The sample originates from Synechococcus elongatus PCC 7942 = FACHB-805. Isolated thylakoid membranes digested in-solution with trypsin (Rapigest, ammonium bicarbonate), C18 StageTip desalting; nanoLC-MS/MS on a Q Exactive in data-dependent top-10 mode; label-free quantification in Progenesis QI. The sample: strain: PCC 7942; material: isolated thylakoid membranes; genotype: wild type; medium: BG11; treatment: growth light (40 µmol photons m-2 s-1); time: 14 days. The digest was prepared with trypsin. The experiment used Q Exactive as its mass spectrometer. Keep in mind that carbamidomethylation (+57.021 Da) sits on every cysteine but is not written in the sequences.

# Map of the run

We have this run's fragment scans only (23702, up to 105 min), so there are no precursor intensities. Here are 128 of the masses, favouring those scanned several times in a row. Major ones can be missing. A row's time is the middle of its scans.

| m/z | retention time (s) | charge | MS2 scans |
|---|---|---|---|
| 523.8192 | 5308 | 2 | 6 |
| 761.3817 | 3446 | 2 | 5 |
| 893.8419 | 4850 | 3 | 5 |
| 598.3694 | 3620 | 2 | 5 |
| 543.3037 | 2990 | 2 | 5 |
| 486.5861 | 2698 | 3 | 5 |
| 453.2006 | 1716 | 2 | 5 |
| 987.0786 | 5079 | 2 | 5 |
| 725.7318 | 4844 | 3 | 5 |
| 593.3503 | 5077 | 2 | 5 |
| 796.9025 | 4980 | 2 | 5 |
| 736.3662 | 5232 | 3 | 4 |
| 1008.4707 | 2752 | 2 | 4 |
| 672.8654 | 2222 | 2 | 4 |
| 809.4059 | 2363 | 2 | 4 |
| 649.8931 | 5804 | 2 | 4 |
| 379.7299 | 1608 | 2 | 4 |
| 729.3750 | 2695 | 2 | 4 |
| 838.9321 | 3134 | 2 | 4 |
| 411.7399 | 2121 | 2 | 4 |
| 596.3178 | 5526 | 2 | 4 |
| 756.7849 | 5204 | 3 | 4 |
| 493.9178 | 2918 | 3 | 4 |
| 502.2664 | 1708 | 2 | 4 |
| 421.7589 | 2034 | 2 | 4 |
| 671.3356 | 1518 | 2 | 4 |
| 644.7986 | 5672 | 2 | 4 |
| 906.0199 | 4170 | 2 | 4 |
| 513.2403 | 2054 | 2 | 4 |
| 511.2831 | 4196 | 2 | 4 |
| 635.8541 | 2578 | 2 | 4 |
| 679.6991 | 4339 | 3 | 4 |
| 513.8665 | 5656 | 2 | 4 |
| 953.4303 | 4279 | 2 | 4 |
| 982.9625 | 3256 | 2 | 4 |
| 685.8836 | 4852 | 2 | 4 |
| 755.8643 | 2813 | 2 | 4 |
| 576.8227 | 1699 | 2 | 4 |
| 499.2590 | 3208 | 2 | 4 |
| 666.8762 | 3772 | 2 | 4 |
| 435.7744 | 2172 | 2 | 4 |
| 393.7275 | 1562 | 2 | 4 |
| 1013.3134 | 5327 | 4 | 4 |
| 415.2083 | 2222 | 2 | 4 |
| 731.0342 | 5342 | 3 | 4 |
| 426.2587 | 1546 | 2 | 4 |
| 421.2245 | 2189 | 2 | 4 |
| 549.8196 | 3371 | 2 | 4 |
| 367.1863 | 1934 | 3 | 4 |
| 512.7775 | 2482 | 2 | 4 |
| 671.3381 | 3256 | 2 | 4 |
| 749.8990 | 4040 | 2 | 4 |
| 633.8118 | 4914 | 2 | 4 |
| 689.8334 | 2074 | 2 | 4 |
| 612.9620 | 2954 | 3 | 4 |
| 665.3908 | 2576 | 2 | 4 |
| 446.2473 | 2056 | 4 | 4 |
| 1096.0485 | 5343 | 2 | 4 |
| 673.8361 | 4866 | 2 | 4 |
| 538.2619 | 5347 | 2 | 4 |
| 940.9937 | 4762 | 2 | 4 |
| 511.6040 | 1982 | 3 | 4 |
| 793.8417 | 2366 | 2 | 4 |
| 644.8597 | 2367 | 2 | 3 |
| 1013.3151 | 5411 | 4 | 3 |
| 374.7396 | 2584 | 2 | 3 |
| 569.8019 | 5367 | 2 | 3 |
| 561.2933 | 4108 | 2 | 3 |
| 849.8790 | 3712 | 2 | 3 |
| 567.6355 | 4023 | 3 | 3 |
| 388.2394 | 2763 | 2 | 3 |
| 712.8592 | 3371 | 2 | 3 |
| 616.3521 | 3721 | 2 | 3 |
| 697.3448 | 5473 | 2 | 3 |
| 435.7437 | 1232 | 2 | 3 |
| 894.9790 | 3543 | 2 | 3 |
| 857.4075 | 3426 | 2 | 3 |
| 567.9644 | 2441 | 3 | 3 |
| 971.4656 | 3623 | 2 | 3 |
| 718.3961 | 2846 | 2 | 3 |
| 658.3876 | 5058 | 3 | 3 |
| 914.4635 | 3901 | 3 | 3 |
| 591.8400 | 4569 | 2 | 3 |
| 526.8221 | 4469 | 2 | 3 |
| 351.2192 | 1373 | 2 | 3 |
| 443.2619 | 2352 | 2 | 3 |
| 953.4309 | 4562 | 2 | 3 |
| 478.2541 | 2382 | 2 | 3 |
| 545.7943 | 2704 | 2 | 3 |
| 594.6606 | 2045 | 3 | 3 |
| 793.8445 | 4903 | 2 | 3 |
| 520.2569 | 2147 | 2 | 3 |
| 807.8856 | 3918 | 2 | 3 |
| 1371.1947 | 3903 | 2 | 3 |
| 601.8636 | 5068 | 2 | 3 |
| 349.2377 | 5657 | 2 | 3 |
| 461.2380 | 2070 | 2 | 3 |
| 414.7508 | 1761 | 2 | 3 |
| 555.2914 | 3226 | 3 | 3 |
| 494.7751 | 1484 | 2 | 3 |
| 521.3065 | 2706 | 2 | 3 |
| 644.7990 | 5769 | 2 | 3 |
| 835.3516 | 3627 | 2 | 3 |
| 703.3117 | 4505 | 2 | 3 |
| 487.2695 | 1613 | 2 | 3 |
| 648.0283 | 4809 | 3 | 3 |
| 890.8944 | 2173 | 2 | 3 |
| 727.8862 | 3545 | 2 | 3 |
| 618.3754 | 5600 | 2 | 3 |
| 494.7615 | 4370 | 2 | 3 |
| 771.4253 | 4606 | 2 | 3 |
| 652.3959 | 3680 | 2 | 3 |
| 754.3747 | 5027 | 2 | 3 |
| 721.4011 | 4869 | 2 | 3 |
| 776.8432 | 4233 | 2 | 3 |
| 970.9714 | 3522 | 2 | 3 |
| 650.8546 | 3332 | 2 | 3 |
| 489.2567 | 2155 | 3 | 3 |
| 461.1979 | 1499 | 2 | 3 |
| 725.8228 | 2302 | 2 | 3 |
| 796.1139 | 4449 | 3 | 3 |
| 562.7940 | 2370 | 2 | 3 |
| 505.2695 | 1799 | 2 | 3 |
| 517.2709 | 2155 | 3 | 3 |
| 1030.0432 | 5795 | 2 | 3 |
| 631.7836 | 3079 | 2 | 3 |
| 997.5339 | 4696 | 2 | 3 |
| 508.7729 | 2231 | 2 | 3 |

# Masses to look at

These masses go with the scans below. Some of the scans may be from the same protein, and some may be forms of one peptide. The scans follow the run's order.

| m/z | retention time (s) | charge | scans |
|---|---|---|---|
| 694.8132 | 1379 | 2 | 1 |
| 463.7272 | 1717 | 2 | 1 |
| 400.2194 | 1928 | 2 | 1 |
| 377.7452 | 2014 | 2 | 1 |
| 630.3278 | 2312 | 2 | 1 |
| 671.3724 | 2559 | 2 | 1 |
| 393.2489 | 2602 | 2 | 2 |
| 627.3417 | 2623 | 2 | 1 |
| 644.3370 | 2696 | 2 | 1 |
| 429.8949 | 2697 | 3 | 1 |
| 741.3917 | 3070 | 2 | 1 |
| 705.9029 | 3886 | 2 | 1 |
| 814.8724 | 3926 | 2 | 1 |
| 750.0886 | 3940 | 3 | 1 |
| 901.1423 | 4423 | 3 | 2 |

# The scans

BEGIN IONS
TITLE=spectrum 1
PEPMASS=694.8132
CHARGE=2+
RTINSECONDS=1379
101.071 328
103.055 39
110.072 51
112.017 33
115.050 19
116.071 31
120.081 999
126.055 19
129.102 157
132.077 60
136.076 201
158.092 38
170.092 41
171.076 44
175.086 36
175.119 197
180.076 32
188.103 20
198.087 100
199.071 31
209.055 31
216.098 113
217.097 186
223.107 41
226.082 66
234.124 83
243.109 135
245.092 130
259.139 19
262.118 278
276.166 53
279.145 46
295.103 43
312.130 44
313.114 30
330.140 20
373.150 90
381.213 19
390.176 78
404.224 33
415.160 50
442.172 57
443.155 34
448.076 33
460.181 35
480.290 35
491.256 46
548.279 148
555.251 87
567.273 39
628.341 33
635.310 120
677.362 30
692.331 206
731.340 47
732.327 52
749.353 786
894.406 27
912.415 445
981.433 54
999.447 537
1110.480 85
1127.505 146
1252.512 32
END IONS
Ion assignments:
101.071  imm. Q
115.050  GG internal
120.081  imm. F
136.076  imm. Y
158.092  y1-NH3
175.119  y1
188.103  QS-CO internal
198.087  QS-H2O internal
216.098  QS internal
234.124  a2
243.109  NQ internal
245.092  b2-NH3
259.139  y2-NH3
262.118  b2
276.166  y2
312.130  NQS-H2O internal
330.140  NQS internal
373.150  b3-NH3
390.176  b3
404.224  y3
460.181  b4-NH3
491.256  y4
548.279  y5
555.251  y11-H2O²⁺
635.310  y6
692.331  y7
731.340  y8-H2O
732.327  y8-NH3
749.353  y8
894.406  y9-H2O
912.415  y9
981.433  y10-H2O
999.447  y10
1110.480  y11-NH3
1127.505  y11
ID: FNQSYGGSGSQTR (prob. 99%)

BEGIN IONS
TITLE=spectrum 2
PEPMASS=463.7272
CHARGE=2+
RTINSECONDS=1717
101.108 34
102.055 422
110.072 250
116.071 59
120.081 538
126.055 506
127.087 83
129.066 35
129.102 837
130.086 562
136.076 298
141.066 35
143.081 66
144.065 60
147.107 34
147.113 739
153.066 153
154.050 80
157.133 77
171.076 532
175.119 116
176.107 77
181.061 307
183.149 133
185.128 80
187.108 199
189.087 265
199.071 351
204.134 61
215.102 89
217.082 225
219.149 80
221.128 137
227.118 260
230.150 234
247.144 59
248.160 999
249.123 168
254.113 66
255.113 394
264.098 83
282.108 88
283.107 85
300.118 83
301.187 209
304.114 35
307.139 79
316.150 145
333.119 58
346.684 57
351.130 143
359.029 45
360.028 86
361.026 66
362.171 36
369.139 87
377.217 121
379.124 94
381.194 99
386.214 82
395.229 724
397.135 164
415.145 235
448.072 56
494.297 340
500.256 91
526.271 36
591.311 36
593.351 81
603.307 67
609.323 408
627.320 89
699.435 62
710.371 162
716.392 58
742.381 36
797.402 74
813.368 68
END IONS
Ion assignments:
101.108  imm. K
102.055  a1
120.081  imm. F
129.102  y1-H2O
130.086  y1-NH3
147.113  y1
187.108  DV-CO internal
189.087  a2
199.071  b2-H2O
215.102  DV internal
217.082  b2
219.149  VF-CO internal
221.128  FT-CO internal
230.150  y2-H2O
247.144  VF internal
248.160  y2
249.123  FT internal
300.118  b3-H2O
304.114  STD internal
316.150  TDV internal
346.684  y6-H2O²⁺
362.171  DVF internal
377.217  y3-H2O
395.229  y3
415.145  b4-H2O
494.297  y4
591.311  y5-H2O
609.323  y5
710.371  y6
797.402  y7
ID: ESTDVFTK (prob. 99%)

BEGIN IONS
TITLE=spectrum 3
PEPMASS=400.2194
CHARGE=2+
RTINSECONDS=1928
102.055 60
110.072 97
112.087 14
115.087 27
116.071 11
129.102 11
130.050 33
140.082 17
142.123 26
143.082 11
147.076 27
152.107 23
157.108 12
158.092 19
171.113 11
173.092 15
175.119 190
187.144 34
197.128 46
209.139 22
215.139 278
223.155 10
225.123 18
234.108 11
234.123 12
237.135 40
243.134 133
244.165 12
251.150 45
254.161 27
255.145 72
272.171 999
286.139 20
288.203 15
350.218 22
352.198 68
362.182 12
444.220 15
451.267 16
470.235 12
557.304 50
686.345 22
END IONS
Ion assignments: none
ID: none found

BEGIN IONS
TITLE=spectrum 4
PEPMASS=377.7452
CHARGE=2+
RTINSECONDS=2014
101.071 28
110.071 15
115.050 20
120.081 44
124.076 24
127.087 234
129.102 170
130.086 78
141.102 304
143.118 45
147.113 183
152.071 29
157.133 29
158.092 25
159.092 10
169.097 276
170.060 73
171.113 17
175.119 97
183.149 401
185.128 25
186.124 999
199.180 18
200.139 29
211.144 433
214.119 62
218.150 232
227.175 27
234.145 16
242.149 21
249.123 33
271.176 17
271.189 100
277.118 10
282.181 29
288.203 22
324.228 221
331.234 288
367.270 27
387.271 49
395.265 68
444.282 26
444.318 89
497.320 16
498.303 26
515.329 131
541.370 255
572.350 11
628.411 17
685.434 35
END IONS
Ion assignments:
129.102  y1-H2O
130.086  y1-NH3
147.113  y1
157.133  LA-CO internal
183.149  PI-CO internal
185.128  LA internal
186.124  a2
199.180  IL-CO internal
200.139  y2-H2O
211.144  PI internal
214.119  b2
218.150  y2
227.175  IL internal
271.189  y5²⁺
324.228  PIL internal
331.234  y3
395.265  PILA internal
444.318  y4
541.370  y5
ID: NVPILAK (prob. 99%)

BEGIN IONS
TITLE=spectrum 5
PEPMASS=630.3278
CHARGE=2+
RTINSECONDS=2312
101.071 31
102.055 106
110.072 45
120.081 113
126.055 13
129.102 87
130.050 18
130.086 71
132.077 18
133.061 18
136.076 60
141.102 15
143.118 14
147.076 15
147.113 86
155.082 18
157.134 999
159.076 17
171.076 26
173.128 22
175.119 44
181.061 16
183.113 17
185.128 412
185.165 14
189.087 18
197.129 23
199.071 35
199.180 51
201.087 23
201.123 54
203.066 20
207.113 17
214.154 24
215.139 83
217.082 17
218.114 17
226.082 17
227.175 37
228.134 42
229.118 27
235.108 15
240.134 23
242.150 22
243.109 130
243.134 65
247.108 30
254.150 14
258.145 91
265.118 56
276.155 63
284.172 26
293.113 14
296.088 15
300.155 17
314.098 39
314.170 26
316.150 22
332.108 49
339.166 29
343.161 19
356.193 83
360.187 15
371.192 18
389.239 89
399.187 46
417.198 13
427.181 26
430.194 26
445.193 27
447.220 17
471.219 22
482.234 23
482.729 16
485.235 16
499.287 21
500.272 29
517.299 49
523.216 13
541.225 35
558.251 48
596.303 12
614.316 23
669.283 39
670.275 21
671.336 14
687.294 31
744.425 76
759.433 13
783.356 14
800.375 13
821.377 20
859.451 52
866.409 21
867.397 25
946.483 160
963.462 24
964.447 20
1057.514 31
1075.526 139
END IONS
Ion assignments:
101.071  imm. Q
102.055  imm. E
129.102  y1-H2O
130.086  y1-NH3
147.113  y1
157.134  a2
185.128  b2
189.087  ES-CO internal
199.071  ES-H2O internal
201.123  DI-CO internal
203.066  SD internal
214.154  QI-CO internal
215.139  LE-CO internal
217.082  ES internal
228.134  IN internal
229.118  DI internal
242.150  QI internal
243.109  NQ internal
243.134  LE internal
258.145  y2-H2O
276.155  y2
314.098  ESD-H2O internal
314.170  b3
316.150  SDI internal
332.108  ESD internal
343.161  DIN internal
356.193  INQ internal
371.192  QIE internal
389.239  y3
430.194  SDIN internal
445.193  LESD internal
471.219  DINQ internal
485.235  NQIE internal
499.287  y4-H2O
500.272  y4-NH3
517.299  y4
614.316  y5-NH3
744.425  y6
859.451  y7
946.483  y8
1057.514  y9-H2O
1075.526  y9
ID: ALESDINQIEK (prob. 99%)

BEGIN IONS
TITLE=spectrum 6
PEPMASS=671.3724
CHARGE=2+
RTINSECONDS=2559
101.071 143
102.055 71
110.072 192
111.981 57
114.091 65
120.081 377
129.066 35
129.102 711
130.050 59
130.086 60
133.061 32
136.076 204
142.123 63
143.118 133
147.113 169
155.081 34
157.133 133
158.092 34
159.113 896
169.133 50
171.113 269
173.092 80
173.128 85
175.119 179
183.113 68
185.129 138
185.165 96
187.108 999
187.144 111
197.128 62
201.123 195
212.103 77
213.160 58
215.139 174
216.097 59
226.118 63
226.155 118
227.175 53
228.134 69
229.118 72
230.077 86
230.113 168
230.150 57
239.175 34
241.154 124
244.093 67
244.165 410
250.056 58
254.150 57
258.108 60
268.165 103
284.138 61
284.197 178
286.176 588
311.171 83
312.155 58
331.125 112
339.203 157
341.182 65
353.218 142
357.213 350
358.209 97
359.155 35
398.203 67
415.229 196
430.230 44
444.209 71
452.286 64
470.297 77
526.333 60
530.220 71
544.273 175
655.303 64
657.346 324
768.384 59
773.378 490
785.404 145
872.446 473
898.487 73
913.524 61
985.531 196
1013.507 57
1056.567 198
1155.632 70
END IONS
Ion assignments:
101.071  imm. Q
102.055  imm. E
129.102  y1-H2O
130.086  y1-NH3
143.118  VA-CO internal
147.113  y1
157.133  AL-CO internal
159.113  a2
171.113  VA internal
173.128  VT-CO internal
183.113  VT-H2O internal
185.129  AL internal
185.165  LV-CO internal
187.108  b2
201.123  VT internal
212.103  NP internal
213.160  LV internal
226.155  y2-H2O
230.113  TQ internal
244.165  y2
258.108  QE internal
268.165  b3-H2O
284.197  VAL internal
286.176  b3
339.203  b4-H2O
341.182  y3-NH3
357.213  b4
358.209  y3
359.155  TQE internal
398.203  y4-NH3
415.229  y4
452.286  b5-H2O
470.297  b5
544.273  y5
655.303  y6-NH3
773.378  y7
872.446  y8
985.531  y9
1056.567  y10
1155.632  y11
ID: SVVALVTQEGNPK (prob. 99%)

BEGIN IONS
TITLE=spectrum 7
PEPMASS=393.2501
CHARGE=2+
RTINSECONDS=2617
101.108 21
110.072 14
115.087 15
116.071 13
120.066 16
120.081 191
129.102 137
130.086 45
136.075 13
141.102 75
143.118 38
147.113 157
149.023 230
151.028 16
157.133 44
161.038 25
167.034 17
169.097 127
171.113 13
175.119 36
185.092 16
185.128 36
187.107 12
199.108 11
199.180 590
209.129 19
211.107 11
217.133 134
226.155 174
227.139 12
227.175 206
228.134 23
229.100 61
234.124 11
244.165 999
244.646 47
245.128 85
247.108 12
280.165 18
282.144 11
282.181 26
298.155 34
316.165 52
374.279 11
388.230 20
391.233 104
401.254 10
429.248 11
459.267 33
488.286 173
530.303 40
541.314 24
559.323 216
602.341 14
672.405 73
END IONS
Ion assignments:
101.108  imm. K
120.081  imm. F
129.102  y1-H2O
130.086  y1-NH3
141.102  AP-CO internal
147.113  y1
157.133  LA-CO internal
169.097  AP internal
185.128  LA internal
199.180  a2
217.133  PF-CO internal
226.155  y2-H2O
227.139  y2-NH3
227.175  b2
244.165  y2
244.646  y4²⁺
245.128  PF internal
280.165  y5²⁺
282.181  LAP internal
316.165  APF internal
391.233  y3
429.248  LAPF internal
488.286  y4
559.323  y5
672.405  y6
ID: LLAPFPK (prob. 99%)

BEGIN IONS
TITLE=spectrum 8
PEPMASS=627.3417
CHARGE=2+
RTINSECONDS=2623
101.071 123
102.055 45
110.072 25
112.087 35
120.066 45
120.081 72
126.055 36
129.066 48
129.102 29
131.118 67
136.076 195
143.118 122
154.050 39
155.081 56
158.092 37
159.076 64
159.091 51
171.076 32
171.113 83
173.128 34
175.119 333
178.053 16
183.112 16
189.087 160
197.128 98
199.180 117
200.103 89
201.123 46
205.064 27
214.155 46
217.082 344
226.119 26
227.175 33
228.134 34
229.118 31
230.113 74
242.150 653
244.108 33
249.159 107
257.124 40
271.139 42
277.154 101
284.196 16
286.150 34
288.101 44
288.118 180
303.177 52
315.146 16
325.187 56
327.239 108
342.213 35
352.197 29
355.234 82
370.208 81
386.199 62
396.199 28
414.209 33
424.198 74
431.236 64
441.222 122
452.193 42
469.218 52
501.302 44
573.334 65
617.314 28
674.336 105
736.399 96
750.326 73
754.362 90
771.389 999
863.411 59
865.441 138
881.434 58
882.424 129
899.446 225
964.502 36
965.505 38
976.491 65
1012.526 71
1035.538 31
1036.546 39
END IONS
Ion assignments:
101.071  a2
112.087  imm. R-NH3
129.066  b2
143.118  GL-CO internal
155.081  PG internal
158.092  y1-NH3
159.091  imm. W
171.113  GL internal
175.119  y1
199.180  LI-CO internal
214.155  a3
226.119  QP internal
227.175  LI internal
242.150  b3
244.108  GW internal
257.124  QQ internal
284.196  GLI internal
286.150  y2-NH3
303.177  y2
315.146  WQ internal
327.239  a4
355.234  b4
386.199  y6²⁺
414.209  y3-NH3
431.236  y3
469.218  QPGW internal
617.314  y4
674.336  y5
754.362  y6-NH3
771.389  y6
882.424  y7-NH3
899.446  y7
1012.526  y8
ID: AGLIQPGWQQR (prob. 99%)

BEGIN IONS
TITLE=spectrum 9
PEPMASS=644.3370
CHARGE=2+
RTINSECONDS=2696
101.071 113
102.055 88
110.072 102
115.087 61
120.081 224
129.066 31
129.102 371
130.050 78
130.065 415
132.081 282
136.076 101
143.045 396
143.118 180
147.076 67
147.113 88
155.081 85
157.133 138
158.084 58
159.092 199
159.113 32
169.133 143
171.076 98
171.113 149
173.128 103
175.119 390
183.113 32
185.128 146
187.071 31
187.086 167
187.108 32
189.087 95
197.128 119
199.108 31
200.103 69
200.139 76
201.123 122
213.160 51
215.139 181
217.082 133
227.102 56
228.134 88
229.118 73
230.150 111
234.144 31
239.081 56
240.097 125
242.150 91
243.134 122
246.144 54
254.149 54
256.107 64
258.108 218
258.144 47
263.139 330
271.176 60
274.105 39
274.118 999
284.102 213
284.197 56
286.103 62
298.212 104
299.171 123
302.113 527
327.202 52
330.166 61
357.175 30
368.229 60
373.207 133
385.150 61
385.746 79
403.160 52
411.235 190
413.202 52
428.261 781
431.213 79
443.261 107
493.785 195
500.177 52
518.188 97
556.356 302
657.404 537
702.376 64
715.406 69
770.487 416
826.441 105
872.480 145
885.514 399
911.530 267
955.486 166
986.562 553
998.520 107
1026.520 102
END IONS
Ion assignments:
155.081  PG internal
159.092  imm. W
175.119  y1
189.087  TD-CO internal
197.128  LT-H2O internal
201.123  DL-CO internal
215.139  LT internal
217.082  TD internal
229.118  DL internal
230.150  TK internal
254.149  PGV internal
274.118  a2
284.102  b2-H2O
302.113  b2
327.202  TKP internal
330.166  TDL internal
385.150  b3-H2O
385.746  y7²⁺
403.160  b3
411.235  y4-NH3
428.261  y4
431.213  TDLT internal
443.261  y8²⁺
493.785  y9²⁺
500.177  b4-H2O
518.188  b4
556.356  y5
657.404  y6
770.487  y7
885.514  y8
986.562  y9
ID: DWTDLTKPGVR (prob. 99%)

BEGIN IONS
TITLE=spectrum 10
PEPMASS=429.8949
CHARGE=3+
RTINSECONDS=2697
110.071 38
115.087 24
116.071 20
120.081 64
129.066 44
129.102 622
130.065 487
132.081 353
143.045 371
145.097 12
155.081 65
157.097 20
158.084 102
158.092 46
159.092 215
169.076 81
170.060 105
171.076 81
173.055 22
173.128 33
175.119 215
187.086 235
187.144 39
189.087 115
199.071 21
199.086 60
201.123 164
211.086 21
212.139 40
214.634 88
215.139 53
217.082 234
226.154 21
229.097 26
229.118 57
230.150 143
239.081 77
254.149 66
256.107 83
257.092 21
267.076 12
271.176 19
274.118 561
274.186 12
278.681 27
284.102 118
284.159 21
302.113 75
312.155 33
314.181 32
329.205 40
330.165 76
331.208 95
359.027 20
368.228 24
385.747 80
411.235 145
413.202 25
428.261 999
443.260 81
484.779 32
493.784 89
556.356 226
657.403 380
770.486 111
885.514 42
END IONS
The same neutral mass as scan 9, in a different charge state and at about the same time. The peaks in common include scan 9's y4, y5, y6, y7, y7²⁺, y8, y8²⁺ and y9²⁺.
Ion assignments:
129.102  GV-CO internal
155.081  PG internal
157.097  GV internal
158.092  y1-NH3
159.092  imm. W
175.119  y1
187.144  LT-CO internal
189.087  TD-CO internal
199.071  TD-H2O internal
201.123  DL-CO internal
212.139  TK-H2O internal
214.634  y4²⁺
215.139  LT internal
217.082  TD internal
226.154  KP internal
229.118  DL internal
230.150  TK internal
254.149  PGV internal
274.118  a2
274.186  y2
278.681  y5²⁺
284.102  b2-H2O
302.113  b2
312.155  TDL-H2O internal
314.181  y3-NH3
329.205  y6²⁺
330.165  TDL internal
331.208  y3
385.747  y7²⁺
411.235  y4-NH3
428.261  y4
443.260  y8²⁺
484.779  y9-H2O²⁺
493.784  y9²⁺
556.356  y5
657.403  y6
770.486  y7
885.514  y8
ID: DWTDLTKPGVR (prob. 98%)

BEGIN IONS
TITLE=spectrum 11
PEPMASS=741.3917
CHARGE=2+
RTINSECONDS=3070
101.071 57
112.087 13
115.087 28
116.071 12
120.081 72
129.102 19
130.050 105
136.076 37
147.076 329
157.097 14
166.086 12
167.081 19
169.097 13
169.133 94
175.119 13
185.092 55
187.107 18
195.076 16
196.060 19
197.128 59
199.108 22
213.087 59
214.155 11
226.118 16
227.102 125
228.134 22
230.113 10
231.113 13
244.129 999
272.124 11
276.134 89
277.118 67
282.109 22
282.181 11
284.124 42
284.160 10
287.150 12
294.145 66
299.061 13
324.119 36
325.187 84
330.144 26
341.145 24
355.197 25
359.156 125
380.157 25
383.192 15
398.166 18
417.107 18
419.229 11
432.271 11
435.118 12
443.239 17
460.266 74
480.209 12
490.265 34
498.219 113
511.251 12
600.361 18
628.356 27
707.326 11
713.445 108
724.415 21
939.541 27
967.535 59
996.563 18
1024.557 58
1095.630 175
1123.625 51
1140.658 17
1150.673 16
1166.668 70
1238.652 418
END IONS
Ion assignments:
101.071  imm. Q
112.087  imm. R-NH3
120.081  imm. F
129.102  a2
130.050  y1-NH3
147.076  y1
157.097  b2
169.097  PA internal
185.092  DP-CO internal
213.087  DP internal
226.118  y2-H2O
227.102  y2-NH3
244.129  y2
272.124  GVD internal
282.181  PAL internal
284.124  PEG internal
341.145  y3-H2O
359.156  y3
383.192  PEGV internal
432.271  a4
443.239  b4-NH3
460.266  b4
498.219  y5-NH3
600.361  a6
628.356  b6
724.415  b7-NH3
939.541  a9
967.535  b9
996.563  a10
1024.557  b10
1095.630  a11
1123.625  b11
1238.652  b12
ID: VGFRPALPEGVDPQ (prob. 99%)

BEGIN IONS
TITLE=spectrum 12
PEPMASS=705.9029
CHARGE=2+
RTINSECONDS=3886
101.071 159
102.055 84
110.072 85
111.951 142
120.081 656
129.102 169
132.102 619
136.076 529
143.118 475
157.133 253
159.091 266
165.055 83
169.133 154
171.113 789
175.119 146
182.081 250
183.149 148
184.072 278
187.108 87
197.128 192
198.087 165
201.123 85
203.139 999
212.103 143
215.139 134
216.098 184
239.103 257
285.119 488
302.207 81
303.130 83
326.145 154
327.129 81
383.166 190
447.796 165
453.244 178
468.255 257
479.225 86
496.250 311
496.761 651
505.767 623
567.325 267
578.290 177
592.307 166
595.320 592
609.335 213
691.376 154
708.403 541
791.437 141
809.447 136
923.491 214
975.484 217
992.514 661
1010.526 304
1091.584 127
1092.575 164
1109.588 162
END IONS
Ion assignments:
132.102  y1
169.133  a2
197.128  b2
203.139  y2
285.119  TNS-H2O internal
302.207  y3
303.130  TNS internal
326.145  PNN internal
383.166  PNNG internal
496.250  PNNGI internal
567.325  a6
578.290  b6-NH3
595.320  b6
609.335  PNNGII internal
691.376  b7-NH3
708.403  b7
791.437  b8-H2O
809.447  b8
923.491  b9
992.514  b10-H2O
1010.526  b10
1091.584  b11-H2O
1092.575  b11-NH3
1109.588  b11
ID: VPNNGIITNSVVAL (prob. 99%)

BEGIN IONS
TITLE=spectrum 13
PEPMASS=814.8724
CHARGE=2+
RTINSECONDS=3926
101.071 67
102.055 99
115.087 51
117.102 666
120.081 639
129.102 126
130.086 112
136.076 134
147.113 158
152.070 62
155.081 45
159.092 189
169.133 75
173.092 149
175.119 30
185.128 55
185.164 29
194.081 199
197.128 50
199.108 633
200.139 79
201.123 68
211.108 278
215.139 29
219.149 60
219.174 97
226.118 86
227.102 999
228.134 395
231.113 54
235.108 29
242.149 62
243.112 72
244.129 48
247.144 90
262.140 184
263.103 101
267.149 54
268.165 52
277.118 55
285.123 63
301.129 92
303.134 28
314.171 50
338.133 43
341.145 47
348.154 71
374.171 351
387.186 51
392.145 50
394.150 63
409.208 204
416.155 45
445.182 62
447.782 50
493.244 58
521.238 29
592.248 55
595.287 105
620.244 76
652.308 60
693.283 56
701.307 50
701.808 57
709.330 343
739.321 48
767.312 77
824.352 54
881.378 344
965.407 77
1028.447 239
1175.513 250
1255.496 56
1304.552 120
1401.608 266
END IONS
Ion assignments:
101.071  imm. Q
102.055  imm. E
120.081  imm. F
129.102  y1-H2O
130.086  y1-NH3
147.113  y1
159.092  imm. W
199.108  PE-CO internal
200.139  a2
211.108  b2-NH3
226.118  QP internal
227.102  PE internal
228.134  b2
235.108  FD-CO internal
244.129  y2-H2O
262.140  y2
263.103  FD internal
277.118  EF internal
301.129  GGW internal
374.171  PEF internal
409.208  y3
416.155  DGGW internal
521.238  PEFF internal
595.287  y4
652.308  y5
693.283  PEFFGD internal
701.307  y12²⁺
701.808  y12²⁺ M+1
709.330  y6
824.352  y7
881.378  y8
1028.447  y9
1175.513  y10
1304.552  y11
1401.608  y12
ID: VQPEFFGDGGWFDK (prob. 99%)

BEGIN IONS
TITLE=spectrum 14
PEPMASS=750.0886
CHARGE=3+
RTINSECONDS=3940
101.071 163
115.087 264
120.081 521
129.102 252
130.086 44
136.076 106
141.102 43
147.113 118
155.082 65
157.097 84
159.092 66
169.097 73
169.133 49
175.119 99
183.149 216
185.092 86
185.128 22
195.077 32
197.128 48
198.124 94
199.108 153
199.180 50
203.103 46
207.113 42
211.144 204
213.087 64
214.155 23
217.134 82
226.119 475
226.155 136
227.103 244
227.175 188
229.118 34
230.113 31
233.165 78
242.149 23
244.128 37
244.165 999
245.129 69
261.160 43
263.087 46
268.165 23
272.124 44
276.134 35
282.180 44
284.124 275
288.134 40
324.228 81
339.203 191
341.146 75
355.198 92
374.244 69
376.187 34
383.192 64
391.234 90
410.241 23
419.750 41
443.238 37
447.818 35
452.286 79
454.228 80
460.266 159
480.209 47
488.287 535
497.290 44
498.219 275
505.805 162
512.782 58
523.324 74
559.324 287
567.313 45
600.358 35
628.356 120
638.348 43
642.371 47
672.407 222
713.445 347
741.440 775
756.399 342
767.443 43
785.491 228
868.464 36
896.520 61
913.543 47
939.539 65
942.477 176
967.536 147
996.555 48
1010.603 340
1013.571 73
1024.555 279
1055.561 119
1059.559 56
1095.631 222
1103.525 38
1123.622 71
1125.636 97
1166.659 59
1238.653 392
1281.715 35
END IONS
Compared with scan 11, this peptide measures about 766.48 Da heavier. Shared peaks include that scan's b2, b4, b6, b9, b10, b11 and b12. Moved by the same mass: scan 11's y1 to 913.543 (y8 here), y2 to 1010.603 (y9 here), y3 to 1125.636 (y10 here).
Ion assignments:
101.071  imm. Q
120.081  imm. F
129.102  a2
130.086  y1-NH3
141.102  PA-CO internal
147.113  y1
157.097  b2
169.097  PA internal
183.149  LP-CO internal
185.092  DP-CO internal
185.128  AL internal
198.124  PQ-CO internal
199.108  PE-CO internal
199.180  LL-CO internal
211.144  LP internal
213.087  DP internal
214.155  QL-CO internal
217.134  PF-CO internal
226.119  PQ internal
226.155  y2-H2O
227.103  PE internal
227.175  LL internal
242.149  QL internal
244.165  y2
245.129  PF internal
272.124  GVD internal
282.180  PAL internal
284.124  PEG internal
339.203  PQL internal
341.146  DPQ internal
383.192  PEGV internal
391.234  y3
419.750  b8²⁺
443.238  b4-NH3
452.286  PQLL internal
454.228  DPQL internal
460.266  b4
488.287  y4
497.290  y9-NH3²⁺
498.219  PEGVD internal
505.805  y9²⁺
512.782  b10²⁺
523.324  PQLLA internal
559.324  y5
600.358  a6
628.356  b6
672.407  y6
713.445  a7
741.440  b7
785.491  y7
896.520  y8-NH3
913.543  y8
939.539  a9
967.536  b9
1010.603  y9
1024.555  b10
1095.631  a11
1123.622  b11
1125.636  y10
1238.653  b12
1281.715  y12
ID: VGFRPALPEGVDPQLLAPFPK (prob. 99%)

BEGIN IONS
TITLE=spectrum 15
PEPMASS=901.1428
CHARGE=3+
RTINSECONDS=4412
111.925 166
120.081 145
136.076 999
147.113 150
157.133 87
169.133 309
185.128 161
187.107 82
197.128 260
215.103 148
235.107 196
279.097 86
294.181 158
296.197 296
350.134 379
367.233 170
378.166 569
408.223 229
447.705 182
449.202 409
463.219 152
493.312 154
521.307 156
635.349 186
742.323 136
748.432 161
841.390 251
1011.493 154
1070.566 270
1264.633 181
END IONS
Ion assignments:
136.076  imm. Y
147.113  y1
157.133  AI-CO internal
169.133  PV-CO internal
185.128  AI internal
187.107  a2
197.128  PV internal
215.103  b2
235.107  YA internal
279.097  DY internal
294.181  PPV internal
350.134  DYA internal
367.233  PVAV internal
378.166  b3
408.223  PPVN internal
449.202  b4
463.219  DYAI internal
521.307  PPVNI internal
635.349  PPVNIN internal
742.323  y6
841.390  y7
1011.493  y9
1070.566  y20²⁺
1264.633  y12
ID: VDYAIPPVNINIQGPVAVVDTYTDK (prob. 90%)

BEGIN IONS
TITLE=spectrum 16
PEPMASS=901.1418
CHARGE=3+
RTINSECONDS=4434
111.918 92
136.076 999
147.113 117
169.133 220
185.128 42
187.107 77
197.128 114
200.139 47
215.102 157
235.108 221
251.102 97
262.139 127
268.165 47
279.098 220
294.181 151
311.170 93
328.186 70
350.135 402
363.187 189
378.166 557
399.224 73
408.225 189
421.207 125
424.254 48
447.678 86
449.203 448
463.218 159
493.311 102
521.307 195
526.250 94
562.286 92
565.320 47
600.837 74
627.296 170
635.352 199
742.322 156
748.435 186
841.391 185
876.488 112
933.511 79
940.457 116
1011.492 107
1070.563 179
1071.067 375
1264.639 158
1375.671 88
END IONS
Same precursor as scan 15 and at about the same time. Shared peaks include that scan's b3, b4, y1, y6, y7, y9, y12 and y20²⁺.
Ion assignments:
136.076  imm. Y
147.113  y1
169.133  PV-CO internal
185.128  AI internal
187.107  a2
197.128  PV internal
215.102  b2
235.108  YA internal
251.102  DY-CO internal
262.139  y2
268.165  PVA internal
279.098  DY internal
294.181  PPV internal
311.170  PVN internal
350.135  DYA internal
363.187  y3
378.166  b3
408.225  PPVN internal
421.207  a4
424.254  PVNI internal
449.203  b4
463.218  DYAI internal
521.307  PPVNI internal
526.250  y4
562.286  b5
627.296  y5
635.352  PPVNIN internal
742.322  y6
841.391  y7
940.457  y8
1011.492  y9
1070.563  y20²⁺
1071.067  y20²⁺ M+1
1264.639  y12
1375.671  y13-NH3
ID: VDYAIPPVNINIQGPVAVVDTYTDK (prob. 99%)

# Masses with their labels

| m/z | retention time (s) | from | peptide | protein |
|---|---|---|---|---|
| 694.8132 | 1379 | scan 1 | FNQSYGGSGSQTR | sbpA |
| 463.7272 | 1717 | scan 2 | ESTDVFTK | sbpA |
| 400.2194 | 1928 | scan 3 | unknown | - |
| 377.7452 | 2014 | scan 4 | NVPILAK | sbpA |
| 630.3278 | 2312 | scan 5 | ALESDINQIEK | sbpA |
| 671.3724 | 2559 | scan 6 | SVVALVTQEGNPK | sbpA |
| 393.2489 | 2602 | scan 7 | LLAPFPK | sbpA |
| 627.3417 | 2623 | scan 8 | AGLIQPGWQQR | sbpA |
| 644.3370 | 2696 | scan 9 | DWTDLTKPGVR | sbpA |
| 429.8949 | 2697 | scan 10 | DWTDLTKPGVR | sbpA |
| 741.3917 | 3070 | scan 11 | VGFRPALPEGVDPQ | sbpA |
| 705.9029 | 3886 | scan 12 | VPNNGIITNSVVAL | sbpA |
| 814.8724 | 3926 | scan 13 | VQPEFFGDGGWFDK | sbpA |
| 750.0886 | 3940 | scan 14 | VGFRPALPEGVDPQLLAPFPK | sbpA |
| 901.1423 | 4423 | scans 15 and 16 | VDYAIPPVNINIQGPVAVVDTYTDK | sbpA |

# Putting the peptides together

- Scans 1, 2, 4, 5, 6, 7, 8, 9, 10, 11, 12, 13, 14, 15 and 16: 13 peptides of Sulfate-binding protein (sbpA, P27366). These scans cover residues 77-89, 103-146, 150-160, 203-209, 213-220, 243-267, 293-313 and 329-342 of its 350 residues.